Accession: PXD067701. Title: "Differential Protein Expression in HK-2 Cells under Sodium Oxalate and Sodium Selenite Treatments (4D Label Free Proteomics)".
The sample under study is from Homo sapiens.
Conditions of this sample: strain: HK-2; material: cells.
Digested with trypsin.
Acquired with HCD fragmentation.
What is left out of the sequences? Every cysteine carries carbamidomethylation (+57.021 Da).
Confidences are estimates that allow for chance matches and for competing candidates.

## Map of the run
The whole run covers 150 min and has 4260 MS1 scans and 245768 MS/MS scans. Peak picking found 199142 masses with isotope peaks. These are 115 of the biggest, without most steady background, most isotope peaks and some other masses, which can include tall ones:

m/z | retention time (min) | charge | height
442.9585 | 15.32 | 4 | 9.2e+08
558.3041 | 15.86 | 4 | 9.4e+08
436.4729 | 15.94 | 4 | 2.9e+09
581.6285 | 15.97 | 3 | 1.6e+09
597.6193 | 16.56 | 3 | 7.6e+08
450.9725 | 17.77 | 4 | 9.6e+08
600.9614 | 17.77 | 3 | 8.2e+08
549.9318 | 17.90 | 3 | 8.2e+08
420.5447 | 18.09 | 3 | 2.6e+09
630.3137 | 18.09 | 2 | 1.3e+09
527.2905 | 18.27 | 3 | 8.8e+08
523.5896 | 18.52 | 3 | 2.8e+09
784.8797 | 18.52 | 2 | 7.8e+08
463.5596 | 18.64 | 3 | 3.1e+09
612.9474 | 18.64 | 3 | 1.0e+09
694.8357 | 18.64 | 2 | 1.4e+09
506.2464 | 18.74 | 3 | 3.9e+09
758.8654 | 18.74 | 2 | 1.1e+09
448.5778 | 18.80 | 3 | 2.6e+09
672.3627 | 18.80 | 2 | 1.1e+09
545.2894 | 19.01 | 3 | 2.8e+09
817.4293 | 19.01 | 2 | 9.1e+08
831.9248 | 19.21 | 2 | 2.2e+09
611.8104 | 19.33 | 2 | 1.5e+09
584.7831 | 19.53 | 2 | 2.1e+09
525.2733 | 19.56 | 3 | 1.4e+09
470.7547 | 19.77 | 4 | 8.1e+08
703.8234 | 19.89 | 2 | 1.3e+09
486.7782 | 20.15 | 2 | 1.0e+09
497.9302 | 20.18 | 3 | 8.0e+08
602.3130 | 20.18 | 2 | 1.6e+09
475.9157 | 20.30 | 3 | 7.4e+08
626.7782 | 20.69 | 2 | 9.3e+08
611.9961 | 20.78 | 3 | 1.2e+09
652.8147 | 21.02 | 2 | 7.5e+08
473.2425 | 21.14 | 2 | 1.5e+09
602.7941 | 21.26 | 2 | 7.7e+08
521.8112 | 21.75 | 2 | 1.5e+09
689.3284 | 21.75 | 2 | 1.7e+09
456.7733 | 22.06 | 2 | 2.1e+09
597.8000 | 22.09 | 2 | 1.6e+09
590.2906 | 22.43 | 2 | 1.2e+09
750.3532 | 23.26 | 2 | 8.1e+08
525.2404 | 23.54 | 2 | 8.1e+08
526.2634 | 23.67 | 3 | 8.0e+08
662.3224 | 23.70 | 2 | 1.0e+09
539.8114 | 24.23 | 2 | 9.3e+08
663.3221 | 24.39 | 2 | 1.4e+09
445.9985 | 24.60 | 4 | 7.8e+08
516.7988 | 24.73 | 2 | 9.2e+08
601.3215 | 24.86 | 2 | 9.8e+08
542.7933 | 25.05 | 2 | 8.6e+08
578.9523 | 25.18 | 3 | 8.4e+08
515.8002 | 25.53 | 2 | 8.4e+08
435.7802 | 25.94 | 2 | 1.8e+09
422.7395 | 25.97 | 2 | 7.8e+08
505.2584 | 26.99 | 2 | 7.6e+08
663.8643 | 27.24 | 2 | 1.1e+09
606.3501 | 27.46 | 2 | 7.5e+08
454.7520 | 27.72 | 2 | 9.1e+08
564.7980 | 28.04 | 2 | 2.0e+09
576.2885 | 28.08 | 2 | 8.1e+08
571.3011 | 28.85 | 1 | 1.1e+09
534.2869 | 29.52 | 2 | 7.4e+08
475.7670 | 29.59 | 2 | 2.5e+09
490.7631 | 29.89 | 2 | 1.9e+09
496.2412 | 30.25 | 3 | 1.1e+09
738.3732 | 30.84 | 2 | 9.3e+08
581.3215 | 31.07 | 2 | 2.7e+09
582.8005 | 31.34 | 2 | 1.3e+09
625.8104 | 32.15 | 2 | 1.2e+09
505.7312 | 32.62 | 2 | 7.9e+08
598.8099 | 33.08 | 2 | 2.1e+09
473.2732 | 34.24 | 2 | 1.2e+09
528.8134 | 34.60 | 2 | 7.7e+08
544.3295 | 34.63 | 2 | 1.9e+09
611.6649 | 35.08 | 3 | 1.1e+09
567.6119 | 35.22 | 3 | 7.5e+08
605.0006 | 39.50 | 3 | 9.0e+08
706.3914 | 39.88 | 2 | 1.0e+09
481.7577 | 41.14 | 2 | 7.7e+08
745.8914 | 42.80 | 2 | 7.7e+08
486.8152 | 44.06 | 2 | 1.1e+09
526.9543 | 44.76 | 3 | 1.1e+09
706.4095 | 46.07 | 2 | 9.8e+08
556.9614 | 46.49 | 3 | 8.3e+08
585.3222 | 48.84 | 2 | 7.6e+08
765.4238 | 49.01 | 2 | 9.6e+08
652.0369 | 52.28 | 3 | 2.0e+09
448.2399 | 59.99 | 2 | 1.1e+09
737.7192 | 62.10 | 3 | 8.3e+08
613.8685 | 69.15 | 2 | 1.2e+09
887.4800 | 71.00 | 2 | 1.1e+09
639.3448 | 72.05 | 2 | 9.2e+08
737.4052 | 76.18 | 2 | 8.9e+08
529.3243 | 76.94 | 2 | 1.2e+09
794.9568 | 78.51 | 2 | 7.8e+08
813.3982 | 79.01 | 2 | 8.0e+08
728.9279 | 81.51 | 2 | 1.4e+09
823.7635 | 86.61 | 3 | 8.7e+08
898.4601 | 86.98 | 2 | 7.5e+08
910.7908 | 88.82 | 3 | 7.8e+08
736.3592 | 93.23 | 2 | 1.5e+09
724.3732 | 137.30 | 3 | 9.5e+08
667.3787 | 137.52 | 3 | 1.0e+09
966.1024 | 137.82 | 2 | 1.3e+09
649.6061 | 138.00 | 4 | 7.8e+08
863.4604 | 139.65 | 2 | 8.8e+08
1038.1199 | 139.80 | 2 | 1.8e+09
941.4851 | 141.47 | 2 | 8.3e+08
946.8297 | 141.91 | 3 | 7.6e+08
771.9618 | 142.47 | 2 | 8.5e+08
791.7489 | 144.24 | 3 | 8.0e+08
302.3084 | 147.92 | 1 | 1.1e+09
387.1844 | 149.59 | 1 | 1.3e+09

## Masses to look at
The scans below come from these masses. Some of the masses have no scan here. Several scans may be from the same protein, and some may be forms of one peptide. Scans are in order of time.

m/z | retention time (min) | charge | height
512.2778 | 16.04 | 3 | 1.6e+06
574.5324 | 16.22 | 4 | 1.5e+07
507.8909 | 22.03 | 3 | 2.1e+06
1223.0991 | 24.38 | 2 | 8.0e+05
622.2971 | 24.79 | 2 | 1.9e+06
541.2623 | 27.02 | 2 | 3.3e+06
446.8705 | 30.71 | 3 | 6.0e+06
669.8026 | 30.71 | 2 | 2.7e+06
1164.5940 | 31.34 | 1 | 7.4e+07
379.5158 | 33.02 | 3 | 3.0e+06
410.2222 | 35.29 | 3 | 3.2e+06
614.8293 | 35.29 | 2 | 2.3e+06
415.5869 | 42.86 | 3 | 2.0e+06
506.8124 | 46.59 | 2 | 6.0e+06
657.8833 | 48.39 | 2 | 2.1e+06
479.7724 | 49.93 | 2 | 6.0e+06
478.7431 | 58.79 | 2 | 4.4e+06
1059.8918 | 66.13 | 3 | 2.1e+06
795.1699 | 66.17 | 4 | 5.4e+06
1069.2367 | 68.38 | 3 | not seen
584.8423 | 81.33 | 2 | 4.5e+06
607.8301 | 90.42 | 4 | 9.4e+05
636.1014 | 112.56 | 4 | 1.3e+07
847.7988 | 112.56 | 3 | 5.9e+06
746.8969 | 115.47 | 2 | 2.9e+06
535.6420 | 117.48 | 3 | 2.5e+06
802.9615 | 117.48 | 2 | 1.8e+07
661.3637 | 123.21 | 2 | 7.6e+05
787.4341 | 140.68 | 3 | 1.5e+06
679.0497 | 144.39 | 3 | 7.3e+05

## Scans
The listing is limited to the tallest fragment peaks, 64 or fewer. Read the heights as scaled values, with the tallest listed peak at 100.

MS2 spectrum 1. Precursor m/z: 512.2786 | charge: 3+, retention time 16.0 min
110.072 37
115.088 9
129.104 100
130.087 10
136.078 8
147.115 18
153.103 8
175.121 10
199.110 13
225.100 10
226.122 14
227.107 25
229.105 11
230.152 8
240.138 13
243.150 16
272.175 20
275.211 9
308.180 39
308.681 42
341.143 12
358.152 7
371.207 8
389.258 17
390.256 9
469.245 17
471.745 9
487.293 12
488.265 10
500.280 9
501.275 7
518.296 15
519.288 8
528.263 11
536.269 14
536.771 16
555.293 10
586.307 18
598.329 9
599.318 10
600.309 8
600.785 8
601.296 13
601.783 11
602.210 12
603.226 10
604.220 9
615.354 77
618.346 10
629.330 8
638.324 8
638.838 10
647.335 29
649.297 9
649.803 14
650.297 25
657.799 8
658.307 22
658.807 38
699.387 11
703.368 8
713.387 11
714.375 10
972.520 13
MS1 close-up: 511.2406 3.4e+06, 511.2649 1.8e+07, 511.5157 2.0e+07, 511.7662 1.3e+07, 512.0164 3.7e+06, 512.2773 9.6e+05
Peaks accounted for: 147.115 = y1 +K, 371.207 = y3 +HS, 699.387 = y6 +ISQ, 972.520 = y9 +SSV, 555.293 = y10 2+ +H, 647.335 = y12 2+ +PS, 129.104 = y1-H2O, 130.087 = y1-NH3, 110.072 = H immonium
Shortlist:
- AGLPSHSSVISQHSK, probability 90%

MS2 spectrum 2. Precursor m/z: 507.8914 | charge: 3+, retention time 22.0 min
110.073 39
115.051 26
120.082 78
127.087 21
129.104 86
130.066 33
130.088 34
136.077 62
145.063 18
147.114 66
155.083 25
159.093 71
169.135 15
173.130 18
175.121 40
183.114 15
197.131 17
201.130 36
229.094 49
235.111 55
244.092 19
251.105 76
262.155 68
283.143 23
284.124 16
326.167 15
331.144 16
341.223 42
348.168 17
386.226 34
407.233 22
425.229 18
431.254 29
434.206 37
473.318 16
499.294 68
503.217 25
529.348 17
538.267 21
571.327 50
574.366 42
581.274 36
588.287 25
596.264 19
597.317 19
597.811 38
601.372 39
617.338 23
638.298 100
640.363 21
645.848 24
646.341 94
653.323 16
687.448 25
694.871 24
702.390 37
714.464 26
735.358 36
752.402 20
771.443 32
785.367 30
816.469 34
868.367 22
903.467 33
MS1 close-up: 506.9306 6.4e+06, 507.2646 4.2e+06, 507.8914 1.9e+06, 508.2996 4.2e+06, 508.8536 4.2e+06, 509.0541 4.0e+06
Peaks accounted for: 147.114 = y1 +K, 868.367 = y7, 503.217 = y8 2+ +H, 596.264 = y9 2+ +W, 145.063 = b2 +GS, 331.144 = b3 +W, 129.104 = y1-H2O, 130.088 = y1-NH3, 110.073 = H immonium, 159.093 = W immonium
Shortlist:
- GSWWHCNSCSLK, probability 75%

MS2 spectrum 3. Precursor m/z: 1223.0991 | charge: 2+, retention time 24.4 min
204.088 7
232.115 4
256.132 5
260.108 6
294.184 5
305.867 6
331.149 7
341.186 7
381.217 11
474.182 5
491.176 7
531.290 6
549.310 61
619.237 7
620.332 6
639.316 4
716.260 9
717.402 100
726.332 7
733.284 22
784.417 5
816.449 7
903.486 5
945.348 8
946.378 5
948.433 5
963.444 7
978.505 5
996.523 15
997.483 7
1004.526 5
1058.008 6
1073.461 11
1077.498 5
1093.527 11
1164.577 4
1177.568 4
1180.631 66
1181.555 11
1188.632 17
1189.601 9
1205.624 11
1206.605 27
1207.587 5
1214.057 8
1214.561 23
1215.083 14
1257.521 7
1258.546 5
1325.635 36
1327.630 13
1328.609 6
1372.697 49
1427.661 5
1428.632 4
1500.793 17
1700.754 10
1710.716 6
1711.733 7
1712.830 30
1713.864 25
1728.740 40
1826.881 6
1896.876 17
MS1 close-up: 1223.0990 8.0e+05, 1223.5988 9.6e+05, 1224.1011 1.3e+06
Peaks accounted for: 294.184 = y2 +FK, 381.217 = y3 +S, 549.310 = y5 +PA, 620.332 = y6 +A, 717.402 = y7 +P, 816.449 = y8 +V, 903.486 = y9 +S, 1004.526 = y10 +T, 1188.632 = y12 +PS, 1372.697 = y14 +PS, 1500.793 = y15 +K, 1058.008 = y20 2+, 1093.527 = y21 2+ +A, 260.108 = b2 +CV, 331.149 = b3 +A, 491.176 = b4 +C, 619.237 = b5 +Q, 733.284 = b6 +N, 945.348 = b8 +PD, 1073.461 = b9 +K, 1257.521 = b11 +PS, 1728.740 = b16, 1896.876 = b18 +PA, 531.290 = y5-H2O, 716.260 = b6-NH3, 1711.733 = b16-NH3, 232.115 = a2, 1214.057 = prec-H2O 2+, 1214.561 = prec-NH3 2+, 256.132 = internal PAS, 341.186 = internal PDK, 474.182 = internal ACQN
Shortlist:
- CVACQNPDKPSPSTSVPAPASFK, probability 99%

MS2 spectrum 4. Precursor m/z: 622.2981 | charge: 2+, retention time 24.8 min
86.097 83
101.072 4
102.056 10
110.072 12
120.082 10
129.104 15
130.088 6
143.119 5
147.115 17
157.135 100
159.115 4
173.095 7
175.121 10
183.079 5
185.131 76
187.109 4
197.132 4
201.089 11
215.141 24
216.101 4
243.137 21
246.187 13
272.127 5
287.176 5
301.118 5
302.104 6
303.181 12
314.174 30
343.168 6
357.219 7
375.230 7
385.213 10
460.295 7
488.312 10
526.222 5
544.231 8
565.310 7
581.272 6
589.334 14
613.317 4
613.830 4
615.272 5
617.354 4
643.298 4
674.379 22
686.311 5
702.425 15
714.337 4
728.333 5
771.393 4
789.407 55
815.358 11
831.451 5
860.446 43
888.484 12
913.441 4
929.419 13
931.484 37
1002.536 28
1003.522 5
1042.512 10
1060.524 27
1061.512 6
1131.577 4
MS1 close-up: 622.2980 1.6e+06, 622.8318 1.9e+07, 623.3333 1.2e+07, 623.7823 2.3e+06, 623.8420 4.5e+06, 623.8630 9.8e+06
Peaks accounted for: 175.121 = y1 +R, 303.181 = y2 +Q, 581.272 = y4 +YD, 728.333 = y5 +F, 815.358 = y6 +S, 929.419 = y7 +N, 1042.512 = y8 +L, 86.097 = L/I immonium, 101.072 = Q immonium, 120.082 = F immonium
Shortlist:
- GSGLNSFYDQR, probability 85%

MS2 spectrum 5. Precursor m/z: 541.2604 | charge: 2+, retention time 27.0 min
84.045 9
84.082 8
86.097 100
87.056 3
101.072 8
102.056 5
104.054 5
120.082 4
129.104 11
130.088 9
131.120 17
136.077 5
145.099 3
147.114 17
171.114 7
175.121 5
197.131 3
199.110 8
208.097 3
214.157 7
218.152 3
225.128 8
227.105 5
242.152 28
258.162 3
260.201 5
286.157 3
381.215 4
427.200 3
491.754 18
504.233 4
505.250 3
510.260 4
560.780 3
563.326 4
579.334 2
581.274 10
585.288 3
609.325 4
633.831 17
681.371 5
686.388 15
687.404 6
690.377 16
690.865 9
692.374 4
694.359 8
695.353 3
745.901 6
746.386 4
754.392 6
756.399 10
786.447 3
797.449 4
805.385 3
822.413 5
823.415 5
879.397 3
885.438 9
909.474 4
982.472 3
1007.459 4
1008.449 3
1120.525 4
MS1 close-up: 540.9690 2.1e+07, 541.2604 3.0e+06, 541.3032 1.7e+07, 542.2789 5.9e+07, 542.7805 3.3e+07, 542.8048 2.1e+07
Peaks accounted for: 175.121 = y1 +R, 563.326 = y4 +FIQ, 692.374 = y5 +E, 823.415 = y6 +M, 102.056 = a1, 84.045 = E-H2O immonium, 86.097 = L/I immonium, 101.072 = Q immonium, 104.054 = M immonium, 120.082 = F immonium
Shortlist:
- EEMEFIQR, probability 60%

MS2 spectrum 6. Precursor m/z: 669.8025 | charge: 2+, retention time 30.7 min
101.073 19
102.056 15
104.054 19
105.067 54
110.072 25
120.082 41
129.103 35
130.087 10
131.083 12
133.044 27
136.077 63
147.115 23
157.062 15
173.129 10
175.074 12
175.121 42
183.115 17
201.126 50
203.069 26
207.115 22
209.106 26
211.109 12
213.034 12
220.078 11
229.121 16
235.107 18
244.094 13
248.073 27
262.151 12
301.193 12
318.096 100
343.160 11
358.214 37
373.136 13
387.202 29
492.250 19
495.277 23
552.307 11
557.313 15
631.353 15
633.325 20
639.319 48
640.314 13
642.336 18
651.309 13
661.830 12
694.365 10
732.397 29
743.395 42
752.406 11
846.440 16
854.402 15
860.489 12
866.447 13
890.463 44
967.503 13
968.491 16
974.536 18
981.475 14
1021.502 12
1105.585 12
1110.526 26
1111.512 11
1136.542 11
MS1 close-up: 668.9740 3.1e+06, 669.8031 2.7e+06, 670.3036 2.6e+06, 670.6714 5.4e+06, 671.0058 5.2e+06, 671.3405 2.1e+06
Peaks accounted for: 147.115 = y1 +K, 301.193 = y3 +PG, 358.214 = y4 +G, 495.277 = y5 +H, 642.336 = y6 +F, 743.395 = y7 +T, 890.463 = y8 +F, 1021.502 = y9 +M, 1136.542 = y10 +D, 203.069 = b2 +SD, 318.096 = b3 +D, 129.103 = y1-H2O, 130.087 = y1-NH3, 175.074 = a2, 104.054 = M immonium, 110.072 = H immonium, 120.082 = F immonium
Shortlist:
- SDDMFTFHGPGK, probability 99%

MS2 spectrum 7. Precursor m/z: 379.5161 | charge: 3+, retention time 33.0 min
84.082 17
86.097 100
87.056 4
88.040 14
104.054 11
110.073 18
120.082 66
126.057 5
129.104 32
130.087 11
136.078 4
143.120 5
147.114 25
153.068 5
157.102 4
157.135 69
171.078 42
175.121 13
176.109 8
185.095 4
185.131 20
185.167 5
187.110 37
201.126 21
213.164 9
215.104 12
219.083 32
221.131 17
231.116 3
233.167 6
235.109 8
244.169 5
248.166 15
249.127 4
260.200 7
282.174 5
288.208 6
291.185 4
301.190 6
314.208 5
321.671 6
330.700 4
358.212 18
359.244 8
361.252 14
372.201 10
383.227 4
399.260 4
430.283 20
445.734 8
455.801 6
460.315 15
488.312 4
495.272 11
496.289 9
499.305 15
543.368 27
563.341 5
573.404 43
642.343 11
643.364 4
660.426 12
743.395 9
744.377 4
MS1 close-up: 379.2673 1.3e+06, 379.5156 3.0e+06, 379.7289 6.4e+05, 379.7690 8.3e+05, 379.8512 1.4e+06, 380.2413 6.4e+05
Compared with scan 6, the neutral mass is about 202.06 Da lighter. The peaks in common include that scan's y1, y3, y4, y5, y6 and y7.
Peaks accounted for: 147.114 = y1 +K, 301.190 = y3 +PG, 358.212 = y4 +G, 495.272 = y5 +H, 642.343 = y6 +F, 321.671 = y6 2+, 743.395 = y7 +T, 372.201 = y7 2+, 445.734 = y8 2+ +F, 129.104 = y1-H2O, 130.087 = y1-NH3, 187.110 = y2-NH3, 88.040 = a1, 219.083 = a2, 84.082 = K-NH3 immonium, 104.054 = M immonium, 110.073 = H immonium, 120.082 = F immonium
Shortlist:
- DMFTFHGPGK, probability 99%

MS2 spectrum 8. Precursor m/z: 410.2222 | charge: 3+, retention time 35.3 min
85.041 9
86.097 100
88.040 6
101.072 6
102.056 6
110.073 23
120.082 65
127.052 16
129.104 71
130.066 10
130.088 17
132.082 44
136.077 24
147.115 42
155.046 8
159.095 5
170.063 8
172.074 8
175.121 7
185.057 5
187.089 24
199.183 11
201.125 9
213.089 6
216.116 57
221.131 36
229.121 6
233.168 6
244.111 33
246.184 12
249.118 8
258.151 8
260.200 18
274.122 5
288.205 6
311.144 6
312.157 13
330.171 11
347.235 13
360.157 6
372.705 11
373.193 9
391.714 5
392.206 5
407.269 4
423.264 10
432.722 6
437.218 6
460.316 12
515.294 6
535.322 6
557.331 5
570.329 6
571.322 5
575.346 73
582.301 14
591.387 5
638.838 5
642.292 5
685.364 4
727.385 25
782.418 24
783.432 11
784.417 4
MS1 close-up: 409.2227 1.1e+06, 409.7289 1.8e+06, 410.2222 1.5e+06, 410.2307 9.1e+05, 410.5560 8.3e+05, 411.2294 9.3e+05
Peaks accounted for: 147.115 = y1 +K, 260.200 = y2 +L, 423.264 = y3 +Y, 685.364 = y5 +DF, 782.418 = y6 +P, 391.714 = y6 2+, 172.074 = b2 +GN, 129.104 = y1-H2O, 130.088 = y1-NH3, 155.046 = b2-NH3, 642.292 = b6-NH3, 360.157 = internal PDF, 86.097 = L/I immonium, 88.040 = D immonium, 120.082 = F immonium, 136.077 = Y immonium
Shortlist:
- GNFKPDFYLK, probability 99%

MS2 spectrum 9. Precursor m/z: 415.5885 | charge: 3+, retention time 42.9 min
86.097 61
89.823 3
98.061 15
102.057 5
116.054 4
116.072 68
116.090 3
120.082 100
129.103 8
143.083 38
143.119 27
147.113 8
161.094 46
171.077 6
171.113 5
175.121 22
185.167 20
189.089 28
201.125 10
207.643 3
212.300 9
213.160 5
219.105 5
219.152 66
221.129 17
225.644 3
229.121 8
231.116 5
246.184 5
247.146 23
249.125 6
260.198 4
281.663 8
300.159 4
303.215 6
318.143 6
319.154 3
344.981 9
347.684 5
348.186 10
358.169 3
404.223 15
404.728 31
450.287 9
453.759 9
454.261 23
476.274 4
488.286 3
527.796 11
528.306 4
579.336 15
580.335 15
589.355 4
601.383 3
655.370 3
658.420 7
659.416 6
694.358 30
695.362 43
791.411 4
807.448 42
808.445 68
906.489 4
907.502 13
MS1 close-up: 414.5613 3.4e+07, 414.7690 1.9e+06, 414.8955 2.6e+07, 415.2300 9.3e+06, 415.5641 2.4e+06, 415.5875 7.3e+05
Peaks accounted for: nothing assigned
Shortlist: no peptide assigned

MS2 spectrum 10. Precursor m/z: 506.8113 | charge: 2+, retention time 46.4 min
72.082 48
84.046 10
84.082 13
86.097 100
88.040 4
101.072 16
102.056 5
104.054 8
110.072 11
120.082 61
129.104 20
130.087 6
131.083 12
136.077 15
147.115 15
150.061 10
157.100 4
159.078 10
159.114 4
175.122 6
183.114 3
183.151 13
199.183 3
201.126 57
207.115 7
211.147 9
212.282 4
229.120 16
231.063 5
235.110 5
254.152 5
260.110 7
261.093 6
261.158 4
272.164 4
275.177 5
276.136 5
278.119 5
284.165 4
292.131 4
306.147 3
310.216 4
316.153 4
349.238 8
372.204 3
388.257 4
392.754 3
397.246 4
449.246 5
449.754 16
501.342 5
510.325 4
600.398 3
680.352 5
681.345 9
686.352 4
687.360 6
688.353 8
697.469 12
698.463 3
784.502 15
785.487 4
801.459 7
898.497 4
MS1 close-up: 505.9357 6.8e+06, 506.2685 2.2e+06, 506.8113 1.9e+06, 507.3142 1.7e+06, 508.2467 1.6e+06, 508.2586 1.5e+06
Peaks accounted for: 147.115 = y1 +K, 275.177 = y2 +Q, 388.257 = y3 +L, 501.342 = y4 +L, 697.469 = y6 +PV, 349.238 = y6 2+, 784.502 = y7 +S, 392.754 = y7 2+, 229.120 = b2 +DI, 316.153 = b3 +S, 129.104 = y1-H2O, 130.087 = y1-NH3, 88.040 = a1, 201.126 = a2, 284.165 = internal SPV, 310.216 = internal PVL, 397.246 = internal ISPV, 72.082 = V immonium, 84.046 = Q-NH3 immonium, 84.082 = K-NH3 immonium, 86.097 = L/I immonium, 101.072 = Q immonium
Shortlist:
- DISPVLLQK, probability 99%

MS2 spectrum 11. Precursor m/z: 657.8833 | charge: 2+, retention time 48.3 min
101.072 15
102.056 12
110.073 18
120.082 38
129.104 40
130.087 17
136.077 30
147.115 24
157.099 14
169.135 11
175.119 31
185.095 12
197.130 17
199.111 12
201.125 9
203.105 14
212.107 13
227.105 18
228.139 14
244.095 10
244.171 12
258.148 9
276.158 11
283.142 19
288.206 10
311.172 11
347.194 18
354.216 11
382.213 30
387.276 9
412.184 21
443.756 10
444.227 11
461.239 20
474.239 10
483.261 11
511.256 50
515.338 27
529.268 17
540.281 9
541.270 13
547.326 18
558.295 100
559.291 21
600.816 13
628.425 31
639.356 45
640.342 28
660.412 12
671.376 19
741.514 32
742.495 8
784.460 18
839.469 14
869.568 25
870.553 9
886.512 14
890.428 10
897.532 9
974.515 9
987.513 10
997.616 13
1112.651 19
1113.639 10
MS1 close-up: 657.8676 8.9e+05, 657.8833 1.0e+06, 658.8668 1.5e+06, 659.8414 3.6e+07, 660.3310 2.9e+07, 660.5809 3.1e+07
Peaks accounted for: 175.119 = y1 +R, 288.206 = y2 +I, 387.276 = y3 +V, 515.338 = y4 +Q, 628.425 = y5 +I, 741.514 = y6 +L, 869.568 = y7 +Q, 997.616 = y8 +Q, 1112.651 = y9 +D, 203.105 = b2 +TT, 185.095 = b2-H2O, 101.072 = Q immonium
Shortlist:
- TTDQQLIQVIR, probability 99%

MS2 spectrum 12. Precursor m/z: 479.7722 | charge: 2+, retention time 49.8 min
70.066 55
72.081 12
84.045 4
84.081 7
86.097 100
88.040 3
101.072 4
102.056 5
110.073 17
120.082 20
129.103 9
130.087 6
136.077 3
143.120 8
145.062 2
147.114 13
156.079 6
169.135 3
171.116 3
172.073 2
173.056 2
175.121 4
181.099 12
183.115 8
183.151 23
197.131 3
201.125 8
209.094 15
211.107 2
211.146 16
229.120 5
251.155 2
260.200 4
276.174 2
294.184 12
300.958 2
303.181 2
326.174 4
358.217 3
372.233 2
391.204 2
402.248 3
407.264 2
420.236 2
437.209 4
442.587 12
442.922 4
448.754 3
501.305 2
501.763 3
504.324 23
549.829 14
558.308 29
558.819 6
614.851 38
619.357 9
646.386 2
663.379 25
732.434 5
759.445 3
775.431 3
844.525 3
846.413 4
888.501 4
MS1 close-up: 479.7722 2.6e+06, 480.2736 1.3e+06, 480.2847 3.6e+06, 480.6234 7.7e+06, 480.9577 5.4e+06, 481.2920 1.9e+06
Peaks accounted for: 147.114 = y1 +K, 294.184 = y2 +F, 407.264 = y3 +L, 504.324 = y4 +P, 619.357 = y5 +D, 732.434 = y6 +I, 129.103 = y1-H2O, 130.087 = y1-NH3, 276.174 = y2-H2O, 209.094 = b2-H2O, 437.209 = b4-H2O, 102.056 = a1, 183.151 = internal PI-CO, 201.125 = internal ID-CO, 211.146 = internal PI, 229.120 = internal ID, 326.174 = internal PID, 358.217 = internal PLF, 70.066 = P immonium, 84.045 = E-H2O immonium, 84.081 = K-NH3 immonium, 86.097 = L/I immonium, 88.040 = D immonium, 120.082 = F immonium
Shortlist:
- EPIDPLFK, probability 99%

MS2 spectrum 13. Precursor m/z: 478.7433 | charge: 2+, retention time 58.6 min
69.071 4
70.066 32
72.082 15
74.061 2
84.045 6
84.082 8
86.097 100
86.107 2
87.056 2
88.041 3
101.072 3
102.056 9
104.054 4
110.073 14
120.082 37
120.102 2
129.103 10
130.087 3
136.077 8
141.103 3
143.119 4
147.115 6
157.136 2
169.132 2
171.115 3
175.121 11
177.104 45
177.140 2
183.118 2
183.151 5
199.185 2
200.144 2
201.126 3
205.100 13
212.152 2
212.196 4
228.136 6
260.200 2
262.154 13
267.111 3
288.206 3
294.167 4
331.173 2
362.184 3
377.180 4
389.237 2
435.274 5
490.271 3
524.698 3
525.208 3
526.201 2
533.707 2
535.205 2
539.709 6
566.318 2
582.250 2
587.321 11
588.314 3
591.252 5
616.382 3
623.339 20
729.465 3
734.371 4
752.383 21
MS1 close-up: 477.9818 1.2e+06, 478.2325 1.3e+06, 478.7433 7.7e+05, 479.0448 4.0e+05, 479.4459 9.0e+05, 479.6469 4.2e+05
Peaks accounted for: 175.121 = y1 +R, 288.206 = y2 +I, 435.274 = y3 +F, 566.318 = y4 +M, 623.339 = y5 +G, 752.383 = y6 +E, 205.100 = b2 +GF, 734.371 = y6-H2O, 177.104 = a2, 84.045 = E-H2O immonium, 86.097 = L/I immonium, 102.056 = E immonium, 104.054 = M immonium, 120.082 = F immonium
Shortlist:
- GFEGMFIR, probability 99%

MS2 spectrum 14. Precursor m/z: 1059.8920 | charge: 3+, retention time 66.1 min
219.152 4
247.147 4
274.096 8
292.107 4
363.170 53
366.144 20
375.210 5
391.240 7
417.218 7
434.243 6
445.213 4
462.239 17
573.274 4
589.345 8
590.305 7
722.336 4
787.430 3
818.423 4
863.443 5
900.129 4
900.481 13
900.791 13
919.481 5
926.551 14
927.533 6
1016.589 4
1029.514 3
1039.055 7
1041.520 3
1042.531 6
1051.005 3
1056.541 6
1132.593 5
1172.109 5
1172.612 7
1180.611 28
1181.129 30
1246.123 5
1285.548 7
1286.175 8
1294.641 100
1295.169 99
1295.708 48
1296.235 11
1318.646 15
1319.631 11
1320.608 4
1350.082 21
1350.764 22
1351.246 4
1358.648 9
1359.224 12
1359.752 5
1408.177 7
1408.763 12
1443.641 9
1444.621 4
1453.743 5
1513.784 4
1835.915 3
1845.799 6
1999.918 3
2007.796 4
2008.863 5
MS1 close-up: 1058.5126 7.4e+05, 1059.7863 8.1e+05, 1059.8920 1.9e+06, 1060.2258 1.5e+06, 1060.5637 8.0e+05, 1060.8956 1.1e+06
Peaks accounted for: 391.240 = y3 +PFK, 589.345 = y5 +PT, 919.481 = y8 +TTQ, 1056.541 = y9 +H, 1453.743 = y13, 1039.055 = y19 2+, 1246.123 = y23 2+, 363.170 = b3 +TNF, 462.239 = b4 +V, 590.305 = b5 +Q, 1180.611 = b22 2+, 1295.169 = b24 2+ +TQ, 818.423 = y15-H2O 2+, 1172.109 = y22-NH3 2+, 1286.175 = y24-NH3 2+, 445.213 = b4-NH3, 573.274 = b5-NH3, 434.243 = a4, 375.210 = internal FVQ, 1172.612 = y22-NH3 2+ M+1
Shortlist:
- TNFVQPMPGEGLRPSLPTQAHTTQPTPFK, probability 90%

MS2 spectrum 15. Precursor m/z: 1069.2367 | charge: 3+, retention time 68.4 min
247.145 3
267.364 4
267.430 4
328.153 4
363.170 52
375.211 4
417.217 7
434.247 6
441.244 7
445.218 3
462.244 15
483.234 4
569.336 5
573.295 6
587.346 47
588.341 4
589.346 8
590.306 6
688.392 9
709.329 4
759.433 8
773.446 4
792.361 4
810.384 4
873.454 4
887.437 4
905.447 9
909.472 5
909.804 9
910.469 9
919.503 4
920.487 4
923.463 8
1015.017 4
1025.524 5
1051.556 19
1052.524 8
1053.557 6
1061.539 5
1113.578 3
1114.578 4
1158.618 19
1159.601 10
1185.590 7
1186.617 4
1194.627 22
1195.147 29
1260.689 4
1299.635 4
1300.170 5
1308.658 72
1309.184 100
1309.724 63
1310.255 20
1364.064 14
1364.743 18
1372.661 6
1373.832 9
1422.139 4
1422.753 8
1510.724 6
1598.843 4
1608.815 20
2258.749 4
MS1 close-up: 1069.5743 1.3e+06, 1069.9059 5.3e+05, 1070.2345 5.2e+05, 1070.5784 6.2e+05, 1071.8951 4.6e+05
Peaks accounted for: 589.346 = y5, 919.503 = y8 +TTQ, 363.170 = b3 +TNF, 462.244 = b4 +V, 590.306 = b5 +Q, 1194.627 = b22 2+, 1309.184 = b24 2+ +TQ, 445.218 = b4-NH3, 1300.170 = b24-H2O 2+, 434.247 = a4, 375.211 = internal FVQ
Shortlist:
- TNFVQPMPGEGLR[+28.0313]PSLPTQAHTTQPTPFK, probability 30%

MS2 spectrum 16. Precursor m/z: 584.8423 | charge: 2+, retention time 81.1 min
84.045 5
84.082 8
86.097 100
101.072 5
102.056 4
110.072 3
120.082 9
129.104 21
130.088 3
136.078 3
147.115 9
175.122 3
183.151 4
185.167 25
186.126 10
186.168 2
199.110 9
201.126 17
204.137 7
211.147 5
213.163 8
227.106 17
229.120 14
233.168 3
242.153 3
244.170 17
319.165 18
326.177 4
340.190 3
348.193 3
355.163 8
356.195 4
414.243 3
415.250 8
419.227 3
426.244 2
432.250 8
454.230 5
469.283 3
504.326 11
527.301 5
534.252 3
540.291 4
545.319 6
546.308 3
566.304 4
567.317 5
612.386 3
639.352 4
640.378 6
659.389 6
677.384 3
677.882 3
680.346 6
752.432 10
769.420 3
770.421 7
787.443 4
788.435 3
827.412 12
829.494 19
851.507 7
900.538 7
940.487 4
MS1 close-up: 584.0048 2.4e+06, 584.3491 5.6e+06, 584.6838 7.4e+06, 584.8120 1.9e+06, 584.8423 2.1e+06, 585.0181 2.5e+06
Peaks accounted for: 147.115 = y1 +K, 504.326 = y4 +PLF, 829.494 = y7 +PID, 415.250 = y7 2+, 211.147 = b2 +IP, 340.190 = b3 +E, 129.104 = y1-H2O, 130.088 = y1-NH3, 183.151 = a2, 326.177 = internal PID, 84.045 = E-H2O immonium, 84.082 = K-NH3 immonium, 86.097 = L/I immonium, 102.056 = E immonium, 120.082 = F immonium
Shortlist:
- IPEPIDPLFK, probability 30%

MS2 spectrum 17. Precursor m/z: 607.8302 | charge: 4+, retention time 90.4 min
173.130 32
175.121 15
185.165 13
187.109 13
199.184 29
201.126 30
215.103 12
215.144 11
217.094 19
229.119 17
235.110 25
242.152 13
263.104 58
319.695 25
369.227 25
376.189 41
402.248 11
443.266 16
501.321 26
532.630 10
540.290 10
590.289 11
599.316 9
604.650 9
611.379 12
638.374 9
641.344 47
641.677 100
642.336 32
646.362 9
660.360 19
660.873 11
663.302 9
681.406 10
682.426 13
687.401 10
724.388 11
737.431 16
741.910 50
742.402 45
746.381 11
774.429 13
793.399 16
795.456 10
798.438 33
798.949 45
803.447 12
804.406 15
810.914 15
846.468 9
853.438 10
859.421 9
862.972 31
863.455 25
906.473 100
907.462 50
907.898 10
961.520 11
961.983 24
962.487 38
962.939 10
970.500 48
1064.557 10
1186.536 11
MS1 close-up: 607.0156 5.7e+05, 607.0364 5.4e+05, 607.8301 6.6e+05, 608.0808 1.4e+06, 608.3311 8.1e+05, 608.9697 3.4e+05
Peaks accounted for: 175.121 = y1 +R, 402.248 = y3 +NI, 501.321 = y4 +V, 638.374 = y5 +H, 319.695 = y5 2+, 737.431 = y6 +V, 369.227 = y6 2+, 1064.557 = y9 +PDD, 660.360 = y11 2+ +VR, 741.910 = y12 2+ +Y, 798.438 = y13 2+ +L, 532.630 = y13 3+, 862.972 = y14 2+ +E, 906.473 = y15 2+ +S, 604.650 = y15 3+, 970.500 = y16 2+ +Q, 263.104 = b2 +FD, 376.189 = b3 +L, 961.520 = y16-H2O 2+, 961.983 = y16-NH3 2+, 599.316 = b5-H2O, 235.110 = a2, 962.487 = y16-NH3 2+ M+1
Shortlist:
- FDLIQSELYVRPDDVHVNIR, probability 99%

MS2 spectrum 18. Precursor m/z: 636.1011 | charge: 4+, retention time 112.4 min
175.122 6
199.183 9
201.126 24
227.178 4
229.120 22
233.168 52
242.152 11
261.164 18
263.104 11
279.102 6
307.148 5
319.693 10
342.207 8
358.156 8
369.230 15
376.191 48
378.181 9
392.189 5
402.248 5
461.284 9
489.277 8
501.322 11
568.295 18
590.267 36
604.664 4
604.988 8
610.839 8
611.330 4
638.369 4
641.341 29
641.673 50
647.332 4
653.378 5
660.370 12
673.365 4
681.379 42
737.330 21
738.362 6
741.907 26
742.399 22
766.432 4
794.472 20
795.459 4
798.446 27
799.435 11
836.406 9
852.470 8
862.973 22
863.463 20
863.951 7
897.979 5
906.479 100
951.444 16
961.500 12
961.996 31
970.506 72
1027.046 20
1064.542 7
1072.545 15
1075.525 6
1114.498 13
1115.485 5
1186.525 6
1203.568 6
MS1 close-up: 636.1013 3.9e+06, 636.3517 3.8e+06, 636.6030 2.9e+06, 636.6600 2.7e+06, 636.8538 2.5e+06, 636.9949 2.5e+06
Against scan 17, this peptide measures about 113.08 Da heavier. The peaks in common include scan 17's y9, y11 2+, y12 2+, y13 2+, y14 2+, y15 2+, y15 3+ and y16 2+. Moved by the same mass: scan 17's b2 to 376.191 (b3 here), b3 to 489.277 (b4 here).
Peaks accounted for: 175.122 = y1 +R, 402.248 = y3 +NI, 501.322 = y4 +V, 638.369 = y5 +H, 319.693 = y5 2+, 369.230 = y6 2+ +V, 852.470 = y7 +D, 1064.542 = y9 +PD, 610.839 = y10 2+ +R, 660.370 = y11 2+ +V, 741.907 = y12 2+ +Y, 798.446 = y13 2+ +L, 862.973 = y14 2+ +E, 906.479 = y15 2+ +S, 604.664 = y15 3+, 970.506 = y16 2+ +Q, 647.332 = y16 3+, 1027.046 = y17 2+ +I, 261.164 = b2 +LF, 376.191 = b3 +D, 489.277 = b4 +L, 897.979 = y15-NH3 2+, 961.500 = y16-H2O 2+, 961.996 = y16-NH3 2+, 799.435 = b7-H2O, 233.168 = a2, 461.284 = a4, 199.183 = internal LI-CO, 201.126 = internal DL-CO, 227.178 = internal LI, 229.120 = internal DL, 242.152 = internal IQ, 263.104 = internal FD, 342.207 = internal DLI
Shortlist:
- LFDLIQSELYVRPDDVHVNIR, probability 99%
Another precursor seems to contribute: HGYPLIIYDVFPDACK (3+, m/z 636.66): 307.148 = y2, 358.156 = b3, 568.295 = b5, 590.267 = y5, 681.379 = b6, 836.406 = y7, 1114.498 = y9

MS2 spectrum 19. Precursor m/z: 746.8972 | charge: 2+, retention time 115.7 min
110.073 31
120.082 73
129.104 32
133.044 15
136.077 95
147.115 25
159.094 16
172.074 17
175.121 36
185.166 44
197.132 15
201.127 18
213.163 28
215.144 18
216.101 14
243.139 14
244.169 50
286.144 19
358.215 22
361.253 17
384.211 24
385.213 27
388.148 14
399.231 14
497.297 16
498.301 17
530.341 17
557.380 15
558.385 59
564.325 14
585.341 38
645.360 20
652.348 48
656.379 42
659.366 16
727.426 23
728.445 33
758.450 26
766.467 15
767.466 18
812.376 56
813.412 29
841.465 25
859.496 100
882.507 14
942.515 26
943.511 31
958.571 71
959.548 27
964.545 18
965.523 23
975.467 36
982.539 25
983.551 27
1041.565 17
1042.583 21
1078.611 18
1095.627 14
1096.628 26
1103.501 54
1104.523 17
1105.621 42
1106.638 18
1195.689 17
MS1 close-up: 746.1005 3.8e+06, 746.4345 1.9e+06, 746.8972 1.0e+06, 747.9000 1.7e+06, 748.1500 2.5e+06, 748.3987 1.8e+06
Peaks accounted for: 175.121 = y1 +R, 530.341 = y4 +EIL, 645.360 = y5 +D, 758.450 = y6 +L, 859.496 = y7 +T, 958.571 = y8 +V, 1105.621 = y9 +F, 172.074 = b2 +GN, 388.148 = b4 +DT, 652.348 = y11-H2O 2+, 120.082 = F immonium
Shortlist:
- GNDTFVTLDEILR, probability 99%
Another precursor seems to contribute: VFHLLGVDTLVVTNAAGGLNPK (3+, m/z 745.77): 147.115 = y1, 244.169 = y2, 358.215 = y3, 585.341 = y6, 656.379 = y7, 766.467 = b7, 841.465 = y9, 942.515 = y10, 1095.627 = b10

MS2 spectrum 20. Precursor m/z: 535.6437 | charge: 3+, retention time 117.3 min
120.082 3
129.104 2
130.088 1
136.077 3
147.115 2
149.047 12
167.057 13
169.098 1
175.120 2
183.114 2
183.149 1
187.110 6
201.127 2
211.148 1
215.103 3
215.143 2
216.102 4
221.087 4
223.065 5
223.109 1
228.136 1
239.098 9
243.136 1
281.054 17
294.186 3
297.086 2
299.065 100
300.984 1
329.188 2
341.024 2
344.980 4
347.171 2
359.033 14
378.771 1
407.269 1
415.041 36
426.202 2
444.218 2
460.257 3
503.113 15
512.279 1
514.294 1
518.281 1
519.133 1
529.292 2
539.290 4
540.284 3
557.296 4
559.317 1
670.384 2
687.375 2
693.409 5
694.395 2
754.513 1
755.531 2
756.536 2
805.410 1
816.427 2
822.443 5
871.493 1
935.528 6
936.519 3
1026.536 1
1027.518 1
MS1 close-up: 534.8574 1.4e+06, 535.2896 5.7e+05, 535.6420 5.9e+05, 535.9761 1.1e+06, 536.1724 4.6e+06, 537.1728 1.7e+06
Peaks accounted for: 147.115 = y1 +K, 935.528 = y8, 228.136 = b2 +IN, 329.188 = b3 +T, 444.218 = b4 +D, 557.296 = b5 +L, 670.384 = b6 +L, 129.104 = y1-H2O, 130.088 = y1-NH3, 426.202 = b4-H2O, 539.290 = b5-H2O, 136.077 = Y immonium
Shortlist:
- INTDLLPTSYQLVK, probability 90%

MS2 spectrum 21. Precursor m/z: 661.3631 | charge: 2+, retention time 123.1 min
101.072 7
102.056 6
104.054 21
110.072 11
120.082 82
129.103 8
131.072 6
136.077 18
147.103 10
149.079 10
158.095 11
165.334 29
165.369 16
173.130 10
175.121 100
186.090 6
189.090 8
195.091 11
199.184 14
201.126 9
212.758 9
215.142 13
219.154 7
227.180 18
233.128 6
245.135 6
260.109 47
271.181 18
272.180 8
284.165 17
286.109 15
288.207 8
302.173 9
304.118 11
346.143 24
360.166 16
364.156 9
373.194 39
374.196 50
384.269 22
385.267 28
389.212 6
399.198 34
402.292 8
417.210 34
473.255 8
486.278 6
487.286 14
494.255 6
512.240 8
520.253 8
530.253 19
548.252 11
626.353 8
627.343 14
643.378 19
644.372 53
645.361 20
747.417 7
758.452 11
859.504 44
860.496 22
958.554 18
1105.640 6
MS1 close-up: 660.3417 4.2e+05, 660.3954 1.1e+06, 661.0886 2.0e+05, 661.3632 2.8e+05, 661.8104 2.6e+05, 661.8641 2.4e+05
Compared with scan 19, this peptide measures about 171.07 Da lighter. Shared peaks include that scan's y1, y5, y6, y7 and y9.
Peaks accounted for: 175.121 = y1 +R, 288.207 = y2 +L, 645.361 = y5 +DEI, 758.452 = y6 +L, 859.504 = y7 +T, 1105.640 = y9 +FV, 364.156 = b3 +DTF, 158.095 = y1-NH3, 271.181 = y2-NH3, 384.269 = y3-NH3, 346.143 = b3-H2O, 189.090 = a2, 102.056 = E immonium, 120.082 = F immonium
Shortlist:
- DTFVTLDEILR, probability 99%

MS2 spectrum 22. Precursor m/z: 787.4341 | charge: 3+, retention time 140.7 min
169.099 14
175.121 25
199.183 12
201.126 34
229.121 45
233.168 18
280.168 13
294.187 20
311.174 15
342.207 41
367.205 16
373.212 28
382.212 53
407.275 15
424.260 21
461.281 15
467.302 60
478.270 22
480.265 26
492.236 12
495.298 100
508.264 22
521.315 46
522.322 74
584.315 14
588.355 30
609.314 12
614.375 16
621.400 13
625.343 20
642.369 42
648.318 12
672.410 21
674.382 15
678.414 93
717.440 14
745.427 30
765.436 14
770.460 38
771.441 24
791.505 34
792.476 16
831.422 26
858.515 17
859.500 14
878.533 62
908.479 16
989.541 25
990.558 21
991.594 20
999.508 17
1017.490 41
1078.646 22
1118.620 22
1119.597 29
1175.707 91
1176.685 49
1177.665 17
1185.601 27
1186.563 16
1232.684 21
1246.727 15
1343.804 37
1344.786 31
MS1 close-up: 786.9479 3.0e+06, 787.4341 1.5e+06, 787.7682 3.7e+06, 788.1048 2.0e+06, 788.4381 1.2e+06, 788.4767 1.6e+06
Peaks accounted for: 175.121 = y1 +R, 522.322 = y4 +PLH, 621.400 = y5 +V, 678.414 = y6 +G, 791.505 = y7 +L, 878.533 = y8 +S, 991.594 = y9 +L, 1078.646 = y10 +S, 1175.707 = y11 +P, 588.355 = y11 2+, 1246.727 = y12 +A, 1343.804 = y13 +P, 672.410 = y13 2+, 765.436 = y14 2+ +W, 831.422 = b7, 1017.490 = b8 +W, 1185.601 = b10 +PA, 508.264 = b4-H2O, 609.314 = b5-H2O
Shortlist:
- EPLWTGFWPAPSLSLGVPLHR, probability 99%

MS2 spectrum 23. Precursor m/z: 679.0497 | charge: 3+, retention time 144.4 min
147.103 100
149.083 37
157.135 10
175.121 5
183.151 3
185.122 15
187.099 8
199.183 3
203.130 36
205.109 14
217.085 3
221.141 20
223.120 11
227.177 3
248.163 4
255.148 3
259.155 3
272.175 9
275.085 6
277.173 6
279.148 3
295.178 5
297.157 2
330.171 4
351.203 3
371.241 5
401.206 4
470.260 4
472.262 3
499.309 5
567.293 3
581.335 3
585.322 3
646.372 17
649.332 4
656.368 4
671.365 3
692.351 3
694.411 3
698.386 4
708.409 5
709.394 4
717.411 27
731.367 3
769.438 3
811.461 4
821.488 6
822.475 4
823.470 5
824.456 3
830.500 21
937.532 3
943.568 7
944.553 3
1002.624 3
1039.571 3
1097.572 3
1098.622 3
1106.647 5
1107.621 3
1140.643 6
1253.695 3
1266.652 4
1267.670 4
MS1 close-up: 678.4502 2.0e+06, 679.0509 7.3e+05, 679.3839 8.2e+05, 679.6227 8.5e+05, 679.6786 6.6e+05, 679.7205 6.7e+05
Peaks accounted for: 175.121 = y1 +R, 272.175 = y2 +P, 371.241 = y3 +V, 499.309 = y4 +Q, 646.372 = y5 +F, 717.411 = y6 +A, 830.500 = y7 +I, 943.568 = y8 +L, 1106.647 = y9 +Y, 1266.652 = y10 +C, 401.206 = b4, 585.322 = b6 +LA, 656.368 = b7 +A, 769.438 = b8 +L, 255.148 = y2-NH3, 157.135 = a2, 330.171 = internal LSE, 472.262 = internal FQVP
Shortlist:
- ALSELAALCYLIAFQVPR, probability 99%

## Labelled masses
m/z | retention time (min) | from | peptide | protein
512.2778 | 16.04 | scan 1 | AGLPSHSSVISQHSK | KGD4
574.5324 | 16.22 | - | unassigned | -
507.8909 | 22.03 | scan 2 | GSWWHCNSCSLK (uncertain) | RANBP2, if the peptide is right
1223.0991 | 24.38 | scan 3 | CVACQNPDKPSPSTSVPAPASFK | RANBP2
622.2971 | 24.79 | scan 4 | GSGLNSFYDQR | RANBP2 (or a close relative)
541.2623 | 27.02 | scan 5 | EEMEFIQR (uncertain) | KGD4, if the peptide is right
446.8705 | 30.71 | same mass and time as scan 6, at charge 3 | SDDMFTFHGPGK | RANBP2
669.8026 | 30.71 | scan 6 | SDDMFTFHGPGK | RANBP2
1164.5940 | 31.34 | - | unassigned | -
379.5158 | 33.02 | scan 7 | DMFTFHGPGK | RANBP2
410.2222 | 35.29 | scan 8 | GNFKPDFYLK | GLYR1
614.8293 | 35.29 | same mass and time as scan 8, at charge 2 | GNFKPDFYLK | GLYR1
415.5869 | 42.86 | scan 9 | unassigned | -
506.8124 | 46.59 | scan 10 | DISPVLLQK | MRE11
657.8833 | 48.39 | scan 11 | TTDQQLIQVIR | CPSF7
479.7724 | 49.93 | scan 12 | EPIDPLFK | RANBP2 (or a close relative)
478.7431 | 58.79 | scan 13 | GFEGMFIR | RANBP2
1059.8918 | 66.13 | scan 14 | TNFVQPMPGEGLRPSLPTQAHTTQPTPFK | RANBP2
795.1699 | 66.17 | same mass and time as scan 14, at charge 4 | TNFVQPMPGEGLRPSLPTQAHTTQPTPFK | RANBP2
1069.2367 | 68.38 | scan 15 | TNFVQPMPGEGLR[+28.0313]PSLPTQAHTTQPTPFK (only a guess) | RANBP2, if the peptide is right
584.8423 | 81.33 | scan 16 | IPEPIDPLFK (only a guess) | RANBP2 (or a close relative), if the peptide is right
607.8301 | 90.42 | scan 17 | FDLIQSELYVRPDDVHVNIR | RANBP2 (or a close relative)
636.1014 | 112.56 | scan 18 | LFDLIQSELYVRPDDVHVNIR | RANBP2 (or a close relative)
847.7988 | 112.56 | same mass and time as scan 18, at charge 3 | LFDLIQSELYVRPDDVHVNIR | RANBP2 (or a close relative)
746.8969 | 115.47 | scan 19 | GNDTFVTLDEILR | MRE11
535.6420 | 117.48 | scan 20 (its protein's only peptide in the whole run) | INTDLLPTSYQLVK | DSEL (rests on one peptide)
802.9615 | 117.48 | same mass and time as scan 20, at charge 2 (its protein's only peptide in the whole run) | INTDLLPTSYQLVK | DSEL (rests on one peptide)
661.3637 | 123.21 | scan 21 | DTFVTLDEILR | MRE11
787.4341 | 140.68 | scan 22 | EPLWTGFWPAPSLSLGVPLHR | RUSF1
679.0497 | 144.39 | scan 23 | ALSELAALCYLIAFQVPR | RANBP2 (or a close relative)

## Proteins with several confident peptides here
- Scans 3, 4, 6, 7, 12, 13, 14, 17, 18 and 23: 10 peptides of E3 SUMO-protein ligase RanBP2 (RANBP2, P49792). These scans cover residues 150-170, 311-328, 586-596, 624-631, 1004-1032, 1128-1139, 1563-1585 and 1774-1781 of its 3224 residues. 5 of the peptides could also come from a close relative. Scans 2, 15 and 16 may belong here too.
- Scans 10, 19 and 21: 3 peptides of Double-strand break repair protein MRE11 (MRE11, P49959). These scans cover residues 33-45 and 163-171 of its 708 residues.